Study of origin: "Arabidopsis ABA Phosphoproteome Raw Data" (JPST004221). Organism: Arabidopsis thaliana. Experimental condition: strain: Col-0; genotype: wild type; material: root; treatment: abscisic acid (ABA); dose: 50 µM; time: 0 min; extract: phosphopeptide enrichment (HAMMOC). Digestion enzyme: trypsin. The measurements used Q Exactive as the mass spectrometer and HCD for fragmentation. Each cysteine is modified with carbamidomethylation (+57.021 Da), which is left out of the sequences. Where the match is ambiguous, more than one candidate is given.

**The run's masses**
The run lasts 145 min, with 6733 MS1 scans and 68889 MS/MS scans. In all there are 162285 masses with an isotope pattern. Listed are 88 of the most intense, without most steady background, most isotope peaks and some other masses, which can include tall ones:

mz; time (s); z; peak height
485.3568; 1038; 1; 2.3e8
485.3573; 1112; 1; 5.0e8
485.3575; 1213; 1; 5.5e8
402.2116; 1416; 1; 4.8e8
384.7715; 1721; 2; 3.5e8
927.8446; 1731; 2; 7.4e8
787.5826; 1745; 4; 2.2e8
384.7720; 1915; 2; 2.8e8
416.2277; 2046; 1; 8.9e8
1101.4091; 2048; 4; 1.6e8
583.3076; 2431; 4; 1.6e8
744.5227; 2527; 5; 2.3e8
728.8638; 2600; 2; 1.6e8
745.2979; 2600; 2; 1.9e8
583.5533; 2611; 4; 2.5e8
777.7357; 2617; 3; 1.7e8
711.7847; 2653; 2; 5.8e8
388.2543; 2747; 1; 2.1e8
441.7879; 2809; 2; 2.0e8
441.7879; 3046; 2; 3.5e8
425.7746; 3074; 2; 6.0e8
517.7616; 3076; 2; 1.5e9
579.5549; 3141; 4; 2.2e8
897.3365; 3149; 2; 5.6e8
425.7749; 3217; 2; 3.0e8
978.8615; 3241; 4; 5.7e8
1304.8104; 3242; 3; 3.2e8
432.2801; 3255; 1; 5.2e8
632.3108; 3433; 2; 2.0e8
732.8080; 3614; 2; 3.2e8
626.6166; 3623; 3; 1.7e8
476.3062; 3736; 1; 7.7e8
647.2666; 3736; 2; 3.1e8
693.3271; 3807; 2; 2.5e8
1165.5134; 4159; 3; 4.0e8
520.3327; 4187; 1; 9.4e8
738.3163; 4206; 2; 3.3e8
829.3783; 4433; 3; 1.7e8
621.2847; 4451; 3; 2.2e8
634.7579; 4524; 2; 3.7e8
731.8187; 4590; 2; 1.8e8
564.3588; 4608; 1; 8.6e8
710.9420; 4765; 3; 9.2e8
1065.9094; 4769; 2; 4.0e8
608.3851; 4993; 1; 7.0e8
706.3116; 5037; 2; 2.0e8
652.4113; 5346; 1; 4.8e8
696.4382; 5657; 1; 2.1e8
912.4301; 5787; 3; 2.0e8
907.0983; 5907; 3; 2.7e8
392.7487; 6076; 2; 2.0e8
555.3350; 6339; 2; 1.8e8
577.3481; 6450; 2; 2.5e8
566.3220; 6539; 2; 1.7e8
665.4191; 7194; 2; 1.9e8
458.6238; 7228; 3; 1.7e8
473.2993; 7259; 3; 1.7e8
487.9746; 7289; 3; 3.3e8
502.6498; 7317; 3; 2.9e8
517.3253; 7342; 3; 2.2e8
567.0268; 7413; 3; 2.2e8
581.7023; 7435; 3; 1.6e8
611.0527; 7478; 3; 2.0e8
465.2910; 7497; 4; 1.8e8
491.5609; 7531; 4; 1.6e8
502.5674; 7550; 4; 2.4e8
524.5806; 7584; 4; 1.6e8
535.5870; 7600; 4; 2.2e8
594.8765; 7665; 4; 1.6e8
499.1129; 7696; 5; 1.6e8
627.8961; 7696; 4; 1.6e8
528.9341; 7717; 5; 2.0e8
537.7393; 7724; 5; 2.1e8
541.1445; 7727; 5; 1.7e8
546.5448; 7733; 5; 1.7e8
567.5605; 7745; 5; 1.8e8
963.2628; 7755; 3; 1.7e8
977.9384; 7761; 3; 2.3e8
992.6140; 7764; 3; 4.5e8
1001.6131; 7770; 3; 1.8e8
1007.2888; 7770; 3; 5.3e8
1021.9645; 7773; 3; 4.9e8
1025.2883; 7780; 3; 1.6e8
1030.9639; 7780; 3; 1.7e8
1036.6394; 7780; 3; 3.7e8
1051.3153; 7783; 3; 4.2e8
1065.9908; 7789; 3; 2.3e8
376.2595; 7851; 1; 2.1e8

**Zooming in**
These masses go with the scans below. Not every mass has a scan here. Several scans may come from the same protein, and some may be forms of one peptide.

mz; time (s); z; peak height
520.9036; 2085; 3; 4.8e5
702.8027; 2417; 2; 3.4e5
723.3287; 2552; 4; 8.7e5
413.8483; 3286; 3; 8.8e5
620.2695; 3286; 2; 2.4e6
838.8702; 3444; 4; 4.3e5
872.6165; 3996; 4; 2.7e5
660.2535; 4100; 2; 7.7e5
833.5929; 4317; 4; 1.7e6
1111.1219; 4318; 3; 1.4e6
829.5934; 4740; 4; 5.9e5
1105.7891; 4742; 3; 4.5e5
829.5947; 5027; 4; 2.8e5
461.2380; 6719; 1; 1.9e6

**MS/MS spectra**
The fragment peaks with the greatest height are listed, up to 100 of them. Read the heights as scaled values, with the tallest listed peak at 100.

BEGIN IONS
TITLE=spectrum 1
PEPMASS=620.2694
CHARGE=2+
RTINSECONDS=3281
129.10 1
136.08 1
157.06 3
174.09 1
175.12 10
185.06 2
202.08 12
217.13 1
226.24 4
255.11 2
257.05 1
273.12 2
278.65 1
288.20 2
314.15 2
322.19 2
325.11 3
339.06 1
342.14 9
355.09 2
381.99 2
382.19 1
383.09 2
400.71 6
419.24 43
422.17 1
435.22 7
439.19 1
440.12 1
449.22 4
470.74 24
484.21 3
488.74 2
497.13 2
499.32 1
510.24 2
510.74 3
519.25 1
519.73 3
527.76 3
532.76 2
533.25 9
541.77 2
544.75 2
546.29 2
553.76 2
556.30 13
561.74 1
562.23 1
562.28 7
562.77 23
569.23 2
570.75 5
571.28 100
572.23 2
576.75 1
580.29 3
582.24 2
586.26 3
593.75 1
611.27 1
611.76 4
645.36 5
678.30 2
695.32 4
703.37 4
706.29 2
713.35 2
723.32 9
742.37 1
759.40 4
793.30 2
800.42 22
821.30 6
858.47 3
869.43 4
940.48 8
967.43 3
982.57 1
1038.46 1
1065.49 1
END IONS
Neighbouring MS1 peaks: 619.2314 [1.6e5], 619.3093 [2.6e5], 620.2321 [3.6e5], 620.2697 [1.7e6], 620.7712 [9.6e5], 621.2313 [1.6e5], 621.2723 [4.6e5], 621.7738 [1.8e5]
Labelled peaks: 175.12 -> y1 +R; 322.19 -> y2 +F; 419.24 -> y3 +P; 556.30 -> y4 +H; 703.37 -> y5 +F; 800.42 -> y6 +P; 400.71 -> y6++; 484.21 -> y7++ +S(ph); 1038.46 -> y8 +A; 519.73 -> y8++; 576.75 -> y9++ +N; 202.08 -> b2 +SN; 273.12 -> b3 +A; 440.12 -> b4 +S(ph); 821.30 -> b7 +PFH; 869.43 -> y7-H3PO4; 435.22 -> y7-H3PO4++; 940.48 -> y8-H3PO4; 470.74 -> y8-H3PO4++; 527.76 -> y9-H3PO4++; 185.06 -> b2-NH3; 255.11 -> b3-H2O; 342.14 -> b4-H3PO4; 439.19 -> b5-H3PO4; 586.26 -> b6-H3PO4; 723.32 -> b7-H3PO4; 174.09 -> a2; 793.30 -> a7; 571.28 -> precursor-H3PO4++; 611.27 -> precursor-H2O++; 611.76 -> precursor-NH3++; 382.19 -> int(PFH)
Interpretation: SNAS(ph)PFHPFR (99%)
From: Phospholipase-like protein (PEARLI 4) family protein (At4g38550, A0A1P8B5D8)

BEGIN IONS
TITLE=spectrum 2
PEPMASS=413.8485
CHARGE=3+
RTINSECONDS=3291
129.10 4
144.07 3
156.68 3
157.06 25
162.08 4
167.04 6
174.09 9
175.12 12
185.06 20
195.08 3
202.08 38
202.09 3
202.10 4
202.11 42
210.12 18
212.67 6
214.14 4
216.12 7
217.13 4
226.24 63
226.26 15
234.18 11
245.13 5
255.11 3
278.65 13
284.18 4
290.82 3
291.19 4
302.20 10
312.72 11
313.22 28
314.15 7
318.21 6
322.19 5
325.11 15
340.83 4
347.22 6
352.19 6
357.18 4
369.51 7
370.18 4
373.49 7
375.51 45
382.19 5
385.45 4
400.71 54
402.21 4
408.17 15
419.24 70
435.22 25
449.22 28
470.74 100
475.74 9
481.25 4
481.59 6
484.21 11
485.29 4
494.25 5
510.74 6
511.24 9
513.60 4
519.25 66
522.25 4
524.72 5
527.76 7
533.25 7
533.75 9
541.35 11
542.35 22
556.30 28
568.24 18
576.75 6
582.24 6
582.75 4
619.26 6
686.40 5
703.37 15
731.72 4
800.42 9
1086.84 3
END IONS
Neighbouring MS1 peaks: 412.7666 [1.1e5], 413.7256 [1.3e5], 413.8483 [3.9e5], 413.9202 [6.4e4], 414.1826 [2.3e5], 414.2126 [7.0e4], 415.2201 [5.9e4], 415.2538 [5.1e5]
The same neutral mass as scan 1, in a different charge state and at about the same time. Shared peaks include that scan's y2, y3, y4, y5, y6, y6++, y7++ and y9++.
Labelled peaks: 175.12 -> y1 +R; 322.19 -> y2 +F; 419.24 -> y3 +P; 210.12 -> y3++; 556.30 -> y4 +H; 278.65 -> y4++; 703.37 -> y5 +F; 352.19 -> y5++; 800.42 -> y6 +P; 400.71 -> y6++; 484.21 -> y7++ +S(ph); 576.75 -> y9++ +NA; 202.08 -> b2 +SN; 402.21 -> y3-NH3; 435.22 -> y7-H3PO4++; 470.74 -> y8-H3PO4++; 527.76 -> y9-H3PO4++; 568.24 -> y9-NH3++; 185.06 -> b2-NH3; 255.11 -> b3-H2O; 174.09 -> a2; 408.17 -> precursor-NH3+++; 217.13 -> int(PF-CO); 245.13 -> int(PF); 382.19 -> int(PFH)
Interpretation: SNAS(ph)PFHPFR (99%)
From: Phospholipase-like protein (PEARLI 4) family protein (At4g38550, A0A1P8B5D8)

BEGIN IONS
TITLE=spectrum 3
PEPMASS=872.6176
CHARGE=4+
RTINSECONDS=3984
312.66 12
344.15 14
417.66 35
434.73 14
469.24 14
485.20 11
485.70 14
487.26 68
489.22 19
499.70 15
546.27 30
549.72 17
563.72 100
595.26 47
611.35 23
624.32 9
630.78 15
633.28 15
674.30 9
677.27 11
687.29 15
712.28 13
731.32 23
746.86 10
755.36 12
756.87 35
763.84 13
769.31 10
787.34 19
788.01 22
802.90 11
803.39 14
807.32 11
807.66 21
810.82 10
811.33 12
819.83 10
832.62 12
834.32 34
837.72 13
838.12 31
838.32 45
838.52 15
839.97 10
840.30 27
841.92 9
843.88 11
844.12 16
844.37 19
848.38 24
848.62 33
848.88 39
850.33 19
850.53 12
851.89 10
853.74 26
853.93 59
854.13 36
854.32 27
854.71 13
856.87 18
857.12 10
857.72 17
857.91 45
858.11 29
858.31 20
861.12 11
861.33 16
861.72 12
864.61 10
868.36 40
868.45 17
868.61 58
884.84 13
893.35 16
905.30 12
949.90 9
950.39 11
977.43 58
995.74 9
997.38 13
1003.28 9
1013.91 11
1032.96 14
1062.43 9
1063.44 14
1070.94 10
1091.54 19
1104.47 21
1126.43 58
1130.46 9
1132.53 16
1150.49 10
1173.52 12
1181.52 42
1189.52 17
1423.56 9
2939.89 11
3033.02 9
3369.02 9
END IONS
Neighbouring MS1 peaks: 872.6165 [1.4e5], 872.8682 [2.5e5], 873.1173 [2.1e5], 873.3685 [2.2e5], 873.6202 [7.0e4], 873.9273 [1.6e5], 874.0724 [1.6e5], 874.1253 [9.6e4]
Labelled peaks: 487.26 -> y5; 624.32 -> y6 +H; 312.66 -> y6++; 868.45 -> y8 +PF; 434.73 -> y8++; 1189.52 -> y11 +PGS(ph); 595.26 -> y11++; 630.78 -> y12++ +A; 674.30 -> y13++ +S; 731.32 -> y14++ +N; 851.89 -> y16++ +LQ; 1032.96 -> y19++ +NTM(ox); 1181.52 -> y22++ +PEA; 788.01 -> y22+++; 687.29 -> b5; 344.15 -> b5++; 834.32 -> b6 +M(ox); 417.66 -> b6++; 997.38 -> b7 +Y; 1126.43 -> b8 +E; 563.72 -> b8++; 1423.56 -> b11 +PEA; 712.28 -> b11++; 769.31 -> b12++ +N; 819.83 -> b13++ +T; 893.35 -> b14++ +M(ox); 949.90 -> b15++ +L; 1013.91 -> b16++ +Q; 1070.94 -> b17++ +N; 469.24 -> y9-H3PO4++; 1091.54 -> y11-H3PO4; 546.27 -> y11-H3PO4++; 802.90 -> y16-H3PO4++; 1132.53 -> y22-H3PO4++; 810.82 -> b13-H2O++; 884.84 -> b14-NH3++; 1062.43 -> b17-NH3++; 868.36 -> precursor-NH3++++; 811.33 -> b13-H2O++ M+1; 868.61 -> precursor-NH3++++ M+1; 950.39 -> b15++ M+1
Interpretation: RDHYDM(ox)YEPEANTM(ox)LQNSAPGS(ph)PFHPAGSR (99%)
From: Phospholipase-like protein (PEARLI 4) family protein (At4g38550, A0A1P8B5D8)

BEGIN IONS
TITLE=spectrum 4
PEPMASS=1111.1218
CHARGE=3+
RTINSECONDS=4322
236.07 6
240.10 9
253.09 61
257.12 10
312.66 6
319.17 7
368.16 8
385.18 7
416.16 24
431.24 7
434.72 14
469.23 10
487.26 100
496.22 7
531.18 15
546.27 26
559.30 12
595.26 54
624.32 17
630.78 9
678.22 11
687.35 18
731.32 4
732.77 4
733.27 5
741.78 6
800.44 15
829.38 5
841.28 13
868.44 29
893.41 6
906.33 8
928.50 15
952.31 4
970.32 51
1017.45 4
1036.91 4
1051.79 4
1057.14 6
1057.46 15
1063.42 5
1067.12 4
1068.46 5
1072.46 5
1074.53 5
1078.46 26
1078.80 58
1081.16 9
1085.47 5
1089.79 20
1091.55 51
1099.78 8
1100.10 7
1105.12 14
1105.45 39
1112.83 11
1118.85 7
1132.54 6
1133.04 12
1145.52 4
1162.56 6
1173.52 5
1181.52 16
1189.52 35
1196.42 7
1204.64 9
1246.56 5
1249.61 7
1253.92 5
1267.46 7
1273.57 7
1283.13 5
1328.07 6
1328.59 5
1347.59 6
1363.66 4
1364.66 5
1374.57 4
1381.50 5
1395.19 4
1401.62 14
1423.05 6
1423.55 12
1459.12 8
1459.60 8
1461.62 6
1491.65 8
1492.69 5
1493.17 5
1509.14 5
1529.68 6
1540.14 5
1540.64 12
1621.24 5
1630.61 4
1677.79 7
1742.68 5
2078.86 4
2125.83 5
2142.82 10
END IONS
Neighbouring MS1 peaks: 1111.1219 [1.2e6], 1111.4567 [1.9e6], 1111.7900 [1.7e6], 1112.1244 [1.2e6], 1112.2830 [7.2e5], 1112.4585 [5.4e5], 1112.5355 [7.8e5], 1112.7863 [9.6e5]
Against scan 3, this peptide measures about 156.10 Da lighter. The peaks in common include that scan's y6++, y8, y8++, y11, y11++, y12++, y14++ and y22++. Moved by the same mass: that scan's b5 to 531.18 (b4 here), b6 to 678.22 (b5 here), b7 to 841.28 (b6 here), b8 to 970.32 (b7 here), b11 to 1267.46 (b10 here).
Labelled peaks: 319.17 -> y3 +GSR; 487.26 -> y5 +PA; 624.32 -> y6 +H; 312.66 -> y6++; 868.44 -> y8 +PF; 434.72 -> y8++; 1189.52 -> y11 +PGS(ph); 595.26 -> y11++; 630.78 -> y12++ +A; 1347.59 -> y13 +S; 1461.62 -> y14 +N; 731.32 -> y14++; 1068.46 -> y20++; 1181.52 -> y22++ +PE; 1540.14 -> y27++; 253.09 -> b2 +DH; 416.16 -> b3 +Y; 531.18 -> b4 +D; 678.22 -> b5 +M(ox); 841.28 -> b6 +Y; 970.32 -> b7 +E; 1196.42 -> b9 +PE; 1267.46 -> b10 +A; 1381.50 -> b11 +N; 741.78 -> b12++ +T; 1742.68 -> b14 +M(ox)L; 2142.82 -> b18; 1423.05 -> b24++; 469.23 -> y9-H3PO4++; 546.27 -> y11-H3PO4++; 1249.61 -> y13-H3PO4; 1363.66 -> y14-H3PO4; 906.33 -> b7-CH4SO; 952.31 -> b7-H2O; 732.77 -> b12-H2O++; 1078.46 -> precursor-H3PO4+++; 1089.79 -> precursor-CH4SO+++; 1105.12 -> precursor-H2O+++; 1105.45 -> precursor-NH3+++; 733.27 -> b12-H2O++ M+1; 1078.80 -> precursor-H3PO4+++ M+1; 1364.66 -> y14-H3PO4 M+1; 1423.55 -> b24++ M+1; 1540.64 -> y27++ M+1
Interpretation: DHYDM(ox)YEPEANTM(ox)LQNSAPGS(ph)PFHPAGSR (99%)
From: Phospholipase-like protein (PEARLI 4) family protein (At4g38550, A0A1P8B5D8)

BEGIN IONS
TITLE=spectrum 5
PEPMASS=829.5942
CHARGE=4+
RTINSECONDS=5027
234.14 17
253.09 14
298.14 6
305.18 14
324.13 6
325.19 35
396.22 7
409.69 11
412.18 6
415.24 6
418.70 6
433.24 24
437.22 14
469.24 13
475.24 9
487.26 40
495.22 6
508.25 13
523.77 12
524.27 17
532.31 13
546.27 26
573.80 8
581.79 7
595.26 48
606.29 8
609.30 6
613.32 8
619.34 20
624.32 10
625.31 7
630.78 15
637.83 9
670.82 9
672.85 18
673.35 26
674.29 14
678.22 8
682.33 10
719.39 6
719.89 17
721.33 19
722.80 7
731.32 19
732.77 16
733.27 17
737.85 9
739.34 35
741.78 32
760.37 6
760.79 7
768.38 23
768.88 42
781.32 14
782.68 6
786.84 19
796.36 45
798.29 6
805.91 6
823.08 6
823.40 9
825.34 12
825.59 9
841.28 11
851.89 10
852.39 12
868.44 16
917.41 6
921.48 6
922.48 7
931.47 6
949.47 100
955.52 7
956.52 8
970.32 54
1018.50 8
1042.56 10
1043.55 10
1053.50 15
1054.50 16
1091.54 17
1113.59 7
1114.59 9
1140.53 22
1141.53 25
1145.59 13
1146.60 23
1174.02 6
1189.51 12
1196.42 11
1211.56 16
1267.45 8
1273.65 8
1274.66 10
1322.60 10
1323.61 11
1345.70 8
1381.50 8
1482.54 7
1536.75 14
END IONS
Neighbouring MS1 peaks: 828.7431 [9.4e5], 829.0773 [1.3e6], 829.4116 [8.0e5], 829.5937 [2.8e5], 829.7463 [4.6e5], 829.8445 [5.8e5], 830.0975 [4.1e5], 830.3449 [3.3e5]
Relative to scan 4, the neutral mass is about 16.00 Da lighter. Shared peaks include that scan's b12++, y5, y6, y8, y11, y11++, y12++ and y14++.
Labelled peaks: 487.26 -> y5; 624.32 -> y6 +H; 868.44 -> y8 +PF; 1189.51 -> y11 +PGS(ph); 595.26 -> y11++; 630.78 -> y12++ +A; 674.29 -> y13++ +S; 731.32 -> y14++ +N; 851.89 -> y16++ +LQ; 917.41 -> y17++ +M; 782.68 -> y22+++; 253.09 -> b2 +DH; 678.22 -> b5 +YDM(ox); 841.28 -> b6 +Y; 970.32 -> b7 +E; 1196.42 -> b9 +PE; 1267.45 -> b10 +A; 1381.50 -> b11 +N; 1482.54 -> b12 +T; 741.78 -> b12++; 469.24 -> y9-H3PO4++; 1091.54 -> y11-H3PO4; 546.27 -> y11-H3PO4++; 581.79 -> y12-H3PO4++; 625.31 -> y13-H3PO4++; 682.33 -> y14-H3PO4++; 722.80 -> y14-NH3++; 786.84 -> y15-NH3++; 732.77 -> b12-H2O++; 733.27 -> b12-NH3++; 798.29 -> b13-H2O++; 825.34 -> precursor-NH3++++; 298.14 -> int(PEA); 412.18 -> int(PEAN); 825.59 -> precursor-NH3++++ M+1; 852.39 -> y16++ M+1
Interpretation: DHYDM(ox)YEPEANTMLQNSAPGS(ph)PFHPAGSR (99%)
From: Phospholipase-like protein (PEARLI 4) family protein (At4g38550, A0A1P8B5D8)

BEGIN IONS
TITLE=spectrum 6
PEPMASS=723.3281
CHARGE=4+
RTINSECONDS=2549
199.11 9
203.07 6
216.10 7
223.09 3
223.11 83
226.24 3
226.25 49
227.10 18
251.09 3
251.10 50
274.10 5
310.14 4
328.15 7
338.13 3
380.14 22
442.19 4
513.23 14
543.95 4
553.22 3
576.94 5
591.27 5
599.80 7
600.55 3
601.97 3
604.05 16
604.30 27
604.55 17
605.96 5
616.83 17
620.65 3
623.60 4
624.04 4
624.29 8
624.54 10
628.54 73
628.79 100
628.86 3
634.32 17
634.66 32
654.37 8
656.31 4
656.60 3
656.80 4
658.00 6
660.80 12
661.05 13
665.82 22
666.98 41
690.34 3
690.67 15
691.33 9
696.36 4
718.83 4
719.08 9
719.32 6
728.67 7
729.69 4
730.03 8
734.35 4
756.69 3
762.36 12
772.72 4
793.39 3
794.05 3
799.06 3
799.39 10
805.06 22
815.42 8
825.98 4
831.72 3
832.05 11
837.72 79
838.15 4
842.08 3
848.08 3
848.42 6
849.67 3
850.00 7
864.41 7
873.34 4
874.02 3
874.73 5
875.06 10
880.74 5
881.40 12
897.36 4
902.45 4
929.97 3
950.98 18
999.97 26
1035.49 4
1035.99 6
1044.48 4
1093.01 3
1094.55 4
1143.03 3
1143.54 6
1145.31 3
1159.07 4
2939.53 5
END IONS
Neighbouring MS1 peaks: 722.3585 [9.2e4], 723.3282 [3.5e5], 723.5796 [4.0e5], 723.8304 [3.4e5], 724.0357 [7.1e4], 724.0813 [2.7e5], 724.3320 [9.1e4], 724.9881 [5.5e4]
Labelled peaks: 654.37 -> y5; 665.82 -> y11++; 734.35 -> y12++ +H; 864.41 -> y14++ +PY; 999.97 -> y17++ +PSS; 666.98 -> y17+++; 1035.49 -> y18++ +A; 690.67 -> y18+++; 728.67 -> y19+++ +N; 1143.03 -> y20++ +T; 762.36 -> y20+++; 837.72 -> y22+++ +PE; 628.54 -> y22++++; 880.74 -> y23+++ +E; 660.80 -> y23++++; 251.10 -> b2 +SY; 380.14 -> b3 +E; 616.83 -> y11-H3PO4++; 815.42 -> y14-H3PO4++; 902.45 -> y16-H3PO4++; 950.98 -> y17-H3PO4++; 223.11 -> a2; 718.83 -> precursor-H2O++++; 719.08 -> precursor-NH3++++; 310.14 -> int(PET-H2O); 328.15 -> int(PET); 442.19 -> int(PETN); 513.23 -> int(PETNA); 628.79 -> y22++++ M+1; 661.05 -> y23++++ M+1; 719.32 -> precursor-NH3++++ M+1; 1035.99 -> y18++ M+1; 1143.54 -> y20++ M+1
Interpretation: SYEPETNAPSSPYHPAGNRT(ph)PERPR (90%)
From: Phospholipase-like protein (PEARLI 4) family protein (At4g38550, A0A1P8B5D8)

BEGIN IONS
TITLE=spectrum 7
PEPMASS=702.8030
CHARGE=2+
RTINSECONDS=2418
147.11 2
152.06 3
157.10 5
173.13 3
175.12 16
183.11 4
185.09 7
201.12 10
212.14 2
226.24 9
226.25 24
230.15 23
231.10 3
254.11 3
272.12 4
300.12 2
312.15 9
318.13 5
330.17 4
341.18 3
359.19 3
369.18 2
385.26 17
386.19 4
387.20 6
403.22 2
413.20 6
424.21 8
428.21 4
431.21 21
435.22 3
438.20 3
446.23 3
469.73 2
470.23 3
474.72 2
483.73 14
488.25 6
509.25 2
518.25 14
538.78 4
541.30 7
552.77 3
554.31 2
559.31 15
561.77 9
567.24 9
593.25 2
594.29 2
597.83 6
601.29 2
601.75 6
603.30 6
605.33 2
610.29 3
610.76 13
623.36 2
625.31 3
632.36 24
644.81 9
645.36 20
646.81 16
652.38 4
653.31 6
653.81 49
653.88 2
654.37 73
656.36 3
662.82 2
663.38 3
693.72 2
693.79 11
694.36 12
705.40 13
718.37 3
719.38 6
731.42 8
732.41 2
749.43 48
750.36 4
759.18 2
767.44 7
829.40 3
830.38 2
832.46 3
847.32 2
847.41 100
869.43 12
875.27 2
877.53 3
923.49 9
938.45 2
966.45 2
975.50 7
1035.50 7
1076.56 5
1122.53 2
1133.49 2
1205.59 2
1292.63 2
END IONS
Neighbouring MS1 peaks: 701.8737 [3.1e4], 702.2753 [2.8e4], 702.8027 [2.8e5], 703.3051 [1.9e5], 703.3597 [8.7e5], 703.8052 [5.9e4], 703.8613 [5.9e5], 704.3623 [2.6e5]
Labelled peaks: 175.12 -> y1 +R; 387.20 -> y3 +PD; 488.25 -> y4 +T; 625.31 -> y5 +H; 869.43 -> y7 +PF; 435.22 -> y7++; 1133.49 -> y9 +PS(ph); 567.24 -> y9++; 610.76 -> y10++ +S; 185.09 -> b2 +SP; 272.12 -> b3 +S; 369.18 -> b4 +P; 470.23 -> y4-H2O; 938.45 -> y8-H3PO4; 469.73 -> y8-H3PO4++; 1035.50 -> y9-H3PO4; 518.25 -> y9-H3PO4++; 1122.53 -> y10-H3PO4; 561.77 -> y10-H3PO4++; 601.75 -> y10-H2O++; 610.29 -> y11-H3PO4++; 254.11 -> b3-H2O; 438.20 -> b5-H3PO4; 509.25 -> b10-H3PO4++; 157.10 -> a2; 341.18 -> a4; 653.81 -> precursor-H3PO4++; 693.79 -> precursor-H2O++
Interpretation: SPSPS(ph)PFHTPDR (99%)
From: Phospholipase-like protein (PEARLI 4) family protein (At4g38550, A0A1P8B5D8)

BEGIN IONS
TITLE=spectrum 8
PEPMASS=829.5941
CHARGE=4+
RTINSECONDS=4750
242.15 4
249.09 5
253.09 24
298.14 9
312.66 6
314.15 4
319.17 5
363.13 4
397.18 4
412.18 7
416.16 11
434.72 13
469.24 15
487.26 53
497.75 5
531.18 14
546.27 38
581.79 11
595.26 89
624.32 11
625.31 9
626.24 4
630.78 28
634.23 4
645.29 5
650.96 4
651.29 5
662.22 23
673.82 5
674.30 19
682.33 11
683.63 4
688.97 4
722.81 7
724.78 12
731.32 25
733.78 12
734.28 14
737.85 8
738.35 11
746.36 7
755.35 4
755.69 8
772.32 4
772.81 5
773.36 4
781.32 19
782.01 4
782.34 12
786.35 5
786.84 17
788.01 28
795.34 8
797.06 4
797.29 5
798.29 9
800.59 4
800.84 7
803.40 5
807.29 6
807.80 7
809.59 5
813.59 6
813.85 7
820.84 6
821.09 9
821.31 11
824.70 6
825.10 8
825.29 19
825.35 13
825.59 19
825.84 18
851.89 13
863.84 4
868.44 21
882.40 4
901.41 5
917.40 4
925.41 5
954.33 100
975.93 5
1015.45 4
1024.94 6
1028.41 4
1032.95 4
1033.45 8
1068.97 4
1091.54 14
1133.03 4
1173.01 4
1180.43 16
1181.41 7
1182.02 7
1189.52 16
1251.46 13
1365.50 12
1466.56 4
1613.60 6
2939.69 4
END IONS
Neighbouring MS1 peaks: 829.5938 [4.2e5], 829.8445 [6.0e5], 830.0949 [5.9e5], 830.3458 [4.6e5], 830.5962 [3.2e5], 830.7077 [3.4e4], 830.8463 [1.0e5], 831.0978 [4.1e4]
Same precursor as scan 5, but 5 min earlier. A modification may sit on another residue here, which would move the fragments between the two sites. Recurring here: that scan's y6, y8, y11, y11++, y12++, y13++, y14++ and y16++.
Labelled peaks: 319.17 -> y3 +GSR; 487.26 -> y5 +PA; 624.32 -> y6 +H; 312.66 -> y6++; 868.44 -> y8 +PF; 434.72 -> y8++; 1189.52 -> y11 +PGS(ph); 595.26 -> y11++; 397.18 -> y11+++; 630.78 -> y12++ +A; 674.30 -> y13++ +S; 731.32 -> y14++ +N; 795.34 -> y15++ +Q; 851.89 -> y16++ +L; 925.41 -> y17++ +M(ox); 975.93 -> y18++ +T; 650.96 -> y18+++; 1032.95 -> y19++ +N; 688.97 -> y19+++; 788.01 -> y22+++ +PEA; 800.84 -> y28++++; 253.09 -> b2 +DH; 416.16 -> b3 +Y; 531.18 -> b4 +D; 662.22 -> b5 +M; 825.29 -> b6 +Y; 954.33 -> b7 +E; 1180.43 -> b9 +PE; 1251.46 -> b10 +A; 626.24 -> b10++; 1365.50 -> b11 +N; 1466.56 -> b12 +T; 733.78 -> b12++; 1613.60 -> b13 +M(ox); 807.29 -> b13++; 863.84 -> b14++ +L; 1028.41 -> b17++ +QNS; 469.24 -> y9-H3PO4++; 497.75 -> y10-H3PO4++; 1091.54 -> y11-H3PO4; 546.27 -> y11-H3PO4++; 581.79 -> y12-H3PO4++; 625.31 -> y13-H3PO4++; 682.33 -> y14-H3PO4++; 722.81 -> y14-NH3++; 746.36 -> y15-H3PO4++; 786.35 -> y15-H2O++; 786.84 -> y15-NH3++; 1173.01 -> y22-NH3++; 724.78 -> b12-H2O++; 798.29 -> b13-H2O++; 634.23 -> a5; 797.29 -> a6; 813.59 -> precursor-CH4SO++++; 825.10 -> precursor-H2O++++; 242.15 -> int(LQ); 249.09 -> int(TM(ox)); 298.14 -> int(PEA); 363.13 -> int(NTM(ox)); 412.18 -> int(PEAN); 651.29 -> y18+++ M+1; 734.28 -> b12++ M+1; 807.80 -> b13++ M+1; 825.35 -> precursor-H2O++++ M+1; 1033.45 -> y19++ M+1
Interpretation: DHYDMYEPEANTM(ox)LQNSAPGS(ph)PFHPAGSR (99%)
From: Phospholipase-like protein (PEARLI 4) family protein (At4g38550, A0A1P8B5D8)

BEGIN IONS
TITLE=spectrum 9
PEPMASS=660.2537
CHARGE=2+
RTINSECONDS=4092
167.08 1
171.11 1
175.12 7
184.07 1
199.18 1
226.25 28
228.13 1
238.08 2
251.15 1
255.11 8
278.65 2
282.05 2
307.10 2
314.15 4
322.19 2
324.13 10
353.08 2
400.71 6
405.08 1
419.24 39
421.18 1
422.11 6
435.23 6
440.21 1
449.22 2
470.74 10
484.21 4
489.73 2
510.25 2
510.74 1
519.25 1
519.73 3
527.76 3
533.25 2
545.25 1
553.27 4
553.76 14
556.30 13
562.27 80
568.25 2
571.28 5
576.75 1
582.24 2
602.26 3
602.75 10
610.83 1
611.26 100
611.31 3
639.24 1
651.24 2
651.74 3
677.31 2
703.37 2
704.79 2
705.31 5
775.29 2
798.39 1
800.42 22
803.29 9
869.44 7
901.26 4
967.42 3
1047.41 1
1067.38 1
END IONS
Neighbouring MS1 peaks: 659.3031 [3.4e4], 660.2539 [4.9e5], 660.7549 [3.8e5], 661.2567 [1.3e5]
Against scan 1, this peptide measures about 79.97 Da heavier. Recurring here: scan 1's y3, y4, y5, y6, y6++, y7++, y8++ and y9++. Shifted by that mass: that scan's b2 to 282.05, b3 to 353.08, b7 to 901.26.
Labelled peaks: 175.12 -> y1 +R; 322.19 -> y2 +F; 419.24 -> y3 +P; 556.30 -> y4 +H; 703.37 -> y5 +F; 800.42 -> y6 +P; 400.71 -> y6++; 967.42 -> y7 +S(ph); 484.21 -> y7++; 519.73 -> y8++ +A; 576.75 -> y9++ +N; 282.05 -> b2 +S(ph)N; 353.08 -> b3 +A; 901.26 -> b7; 869.44 -> y7-H3PO4; 435.23 -> y7-H3PO4++; 470.74 -> y8-H3PO4++; 527.76 -> y9-H3PO4++; 184.07 -> b2-H3PO4; 255.11 -> b3-H3PO4; 422.11 -> b4-H3PO4; 803.29 -> b7-H3PO4; 1047.41 -> b9-H3PO4; 611.26 -> precursor-H3PO4++; 651.24 -> precursor-H2O++; 651.74 -> precursor-NH3++
Interpretation: S(ph)NAS(ph)PFHPFR (99%)
From: Phospholipase-like protein (PEARLI 4) family protein (At4g38550, A0A1P8B5D8)

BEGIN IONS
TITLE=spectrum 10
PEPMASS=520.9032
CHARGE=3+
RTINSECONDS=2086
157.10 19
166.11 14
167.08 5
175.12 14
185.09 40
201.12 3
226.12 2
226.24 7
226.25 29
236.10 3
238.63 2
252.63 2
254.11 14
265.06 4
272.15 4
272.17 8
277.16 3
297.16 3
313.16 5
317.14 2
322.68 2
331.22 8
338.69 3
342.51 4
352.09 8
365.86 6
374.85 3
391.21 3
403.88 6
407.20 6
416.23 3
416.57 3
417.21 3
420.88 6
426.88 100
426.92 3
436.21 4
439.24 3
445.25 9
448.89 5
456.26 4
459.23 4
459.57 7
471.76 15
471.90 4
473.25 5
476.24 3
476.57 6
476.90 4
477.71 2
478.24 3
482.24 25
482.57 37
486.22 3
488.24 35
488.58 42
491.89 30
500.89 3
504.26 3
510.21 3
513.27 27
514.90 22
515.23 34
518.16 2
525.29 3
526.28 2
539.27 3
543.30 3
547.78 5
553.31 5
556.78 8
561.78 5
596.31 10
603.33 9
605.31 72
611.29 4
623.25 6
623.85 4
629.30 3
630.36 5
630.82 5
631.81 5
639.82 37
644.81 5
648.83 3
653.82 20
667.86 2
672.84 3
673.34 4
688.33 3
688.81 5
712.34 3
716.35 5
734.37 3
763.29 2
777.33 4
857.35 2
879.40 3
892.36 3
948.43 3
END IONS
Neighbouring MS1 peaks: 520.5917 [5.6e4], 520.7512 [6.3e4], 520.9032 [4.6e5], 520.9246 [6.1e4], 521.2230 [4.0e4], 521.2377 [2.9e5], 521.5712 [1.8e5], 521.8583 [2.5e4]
Relative to scan 7, this peptide measures about 156.10 Da heavier. Shared peaks include that scan's b2 and y1. Shifted by that mass, divided by the ion's charge: that scan's y3 to 543.30 (y4 here), y7++ to 513.27 (y8++ here), y10++ to 688.81 (y11++ here).
Labelled peaks: 175.12 -> y1 +R; 331.22 -> y2 +R; 166.11 -> y2++; 543.30 -> y4 +PD; 272.15 -> y4++; 322.68 -> y5++ +T; 391.21 -> y6++ +H; 513.27 -> y8++ +PF; 556.78 -> y9++ +S; 605.31 -> y10++ +P; 403.88 -> y10+++; 688.81 -> y11++ +S(ph); 491.89 -> y12+++ +P; 185.09 -> b2 +SP; 352.09 -> b3 +S(ph); 525.29 -> y4-H2O; 526.28 -> y4-NH3; 504.26 -> y8-H2O++; 547.78 -> y9-H2O++; 596.31 -> y10-H2O++; 639.82 -> y11-H3PO4++; 167.08 -> b2-H2O; 254.11 -> b3-H3PO4; 518.16 -> b5-H2O; 644.81 -> b12-H3PO4++; 157.10 -> a2; 488.24 -> precursor-H3PO4+++; 514.90 -> precursor-H2O+++; 515.23 -> precursor-NH3+++; 265.06 -> int(PS(ph)); 488.58 -> precursor-H3PO4+++ M+1
Interpretation: SPS(ph)PSPFHTPDRR (95%)
From: Phospholipase-like protein (PEARLI 4) family protein (At4g38550, A0A1P8B5D8)

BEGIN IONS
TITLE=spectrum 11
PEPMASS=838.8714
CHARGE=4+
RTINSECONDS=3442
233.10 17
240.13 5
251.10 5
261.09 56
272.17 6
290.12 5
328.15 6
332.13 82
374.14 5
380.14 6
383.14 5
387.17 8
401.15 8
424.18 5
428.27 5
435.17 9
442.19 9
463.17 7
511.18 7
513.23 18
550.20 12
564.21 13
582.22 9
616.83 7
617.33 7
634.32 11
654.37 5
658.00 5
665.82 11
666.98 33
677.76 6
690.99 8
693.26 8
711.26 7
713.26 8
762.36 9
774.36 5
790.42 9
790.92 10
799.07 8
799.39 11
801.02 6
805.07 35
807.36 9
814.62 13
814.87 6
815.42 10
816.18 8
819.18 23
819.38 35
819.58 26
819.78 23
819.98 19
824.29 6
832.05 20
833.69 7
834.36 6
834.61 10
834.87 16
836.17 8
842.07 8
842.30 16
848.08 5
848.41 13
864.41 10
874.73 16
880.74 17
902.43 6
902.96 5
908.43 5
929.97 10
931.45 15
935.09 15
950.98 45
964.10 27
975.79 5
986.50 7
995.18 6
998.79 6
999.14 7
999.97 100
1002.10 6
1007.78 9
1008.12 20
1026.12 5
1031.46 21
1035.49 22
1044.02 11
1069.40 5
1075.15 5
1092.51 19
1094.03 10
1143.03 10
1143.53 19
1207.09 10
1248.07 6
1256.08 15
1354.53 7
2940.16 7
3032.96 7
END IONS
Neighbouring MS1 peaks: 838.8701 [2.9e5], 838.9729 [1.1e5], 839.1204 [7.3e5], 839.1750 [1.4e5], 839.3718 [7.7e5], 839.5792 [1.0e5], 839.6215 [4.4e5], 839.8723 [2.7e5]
Compared with scan 6, this peptide measures about 462.17 Da heavier. The peaks in common include scan 6's y11++, y14++, y17++, y17+++, y18++, y20++, y20+++ and y23+++. Shifted by that mass: scan 6's b2 to 713.26 (b6 here), b3 to 842.30 (b7 here).
Labelled peaks: 272.17 -> y2 +PR; 428.27 -> y3 +R; 654.37 -> y5 +PE; 665.82 -> y11++; 864.41 -> y14++ +PYH; 999.97 -> y17++ +PSS; 666.98 -> y17+++; 1035.49 -> y18++ +A; 1092.51 -> y19++ +N; 1143.03 -> y20++ +T; 762.36 -> y20+++; 1256.08 -> y22++ +PE; 880.74 -> y23+++ +E; 935.09 -> y24+++ +Y; 964.10 -> y25+++ +S; 1007.78 -> y26+++ +M; 1031.46 -> y27+++ +A; 261.09 -> b2 +ME; 332.13 -> b3 +A; 463.17 -> b4 +M; 550.20 -> b5 +S; 713.26 -> b6 +Y; 842.30 -> b7 +E; 1354.53 -> b12; 616.83 -> y11-H3PO4++; 815.42 -> y14-H3PO4++; 950.98 -> y17-H3PO4++; 986.50 -> y18-H3PO4++; 1094.03 -> y20-H3PO4++; 1207.09 -> y22-H3PO4++; 824.29 -> b7-H2O; 233.10 -> a2; 435.17 -> a4; 834.36 -> precursor-H2O++++; 834.61 -> precursor-NH3++++; 251.10 -> int(SY); 290.12 -> int(AMS); 328.15 -> int(PET); 380.14 -> int(SYE); 442.19 -> int(PETN); 511.18 -> int(MSYE); 513.23 -> int(PETNA); 564.21 -> int(RT(ph)PE); 617.33 -> y11-H3PO4++ M+1; 834.87 -> precursor-NH3++++ M+1; 1008.12 -> y26+++ M+1; 1143.53 -> y20++ M+1
Interpretation: MEAMSYEPETNAPSSPYHPAGNRT(ph)PERPR (99%)
From: Phospholipase-like protein (PEARLI 4) family protein (At4g38550, A0A1P8B5D8)

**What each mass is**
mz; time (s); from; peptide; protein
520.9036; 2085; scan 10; SPS(ph)PSPFHTPDRR; Phospholipase-like protein (PEARLI 4) family protein (A0A1P8B5D8)
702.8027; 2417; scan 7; SPSPS(ph)PFHTPDR; Phospholipase-like protein (PEARLI 4) family protein (A0A1P8B5D8)
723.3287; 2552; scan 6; SYEPETNAPSSPYHPAGNRT(ph)PERPR; Phospholipase-like protein (PEARLI 4) family protein (A0A1P8B5D8)
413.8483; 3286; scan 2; SNAS(ph)PFHPFR; Phospholipase-like protein (PEARLI 4) family protein (A0A1P8B5D8)
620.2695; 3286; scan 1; SNAS(ph)PFHPFR; Phospholipase-like protein (PEARLI 4) family protein (A0A1P8B5D8)
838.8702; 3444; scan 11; MEAMSYEPETNAPSSPYHPAGNRT(ph)PERPR; Phospholipase-like protein (PEARLI 4) family protein (A0A1P8B5D8)
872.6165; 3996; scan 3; RDHYDM(ox)YEPEANTM(ox)LQNSAPGS(ph)PFHPAGSR; Phospholipase-like protein (PEARLI 4) family protein (A0A1P8B5D8)
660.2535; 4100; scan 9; S(ph)NAS(ph)PFHPFR; Phospholipase-like protein (PEARLI 4) family protein (A0A1P8B5D8)
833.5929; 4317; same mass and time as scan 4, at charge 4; DHYDM(ox)YEPEANTM(ox)LQNSAPGS(ph)PFHPAGSR; Phospholipase-like protein (PEARLI 4) family protein (A0A1P8B5D8)
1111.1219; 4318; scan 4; DHYDM(ox)YEPEANTM(ox)LQNSAPGS(ph)PFHPAGSR; Phospholipase-like protein (PEARLI 4) family protein (A0A1P8B5D8)
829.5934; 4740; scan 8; DHYDMYEPEANTM(ox)LQNSAPGS(ph)PFHPAGSR; Phospholipase-like protein (PEARLI 4) family protein (A0A1P8B5D8)
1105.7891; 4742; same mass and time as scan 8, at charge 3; DHYDMYEPEANTM(ox)LQNSAPGS(ph)PFHPAGSR; Phospholipase-like protein (PEARLI 4) family protein (A0A1P8B5D8)
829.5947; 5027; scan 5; DHYDM(ox)YEPEANTMLQNSAPGS(ph)PFHPAGSR; Phospholipase-like protein (PEARLI 4) family protein (A0A1P8B5D8)
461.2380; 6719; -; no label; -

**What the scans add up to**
- Scans 1, 2, 3, 4, 5, 6, 7, 8, 9, 10 and 11: 7 peptides of Phospholipase-like protein (PEARLI 4) family protein (At4g38550, A0A1P8B5D8). These scans cover residues 102-130 and 150-202 of its 649 residues.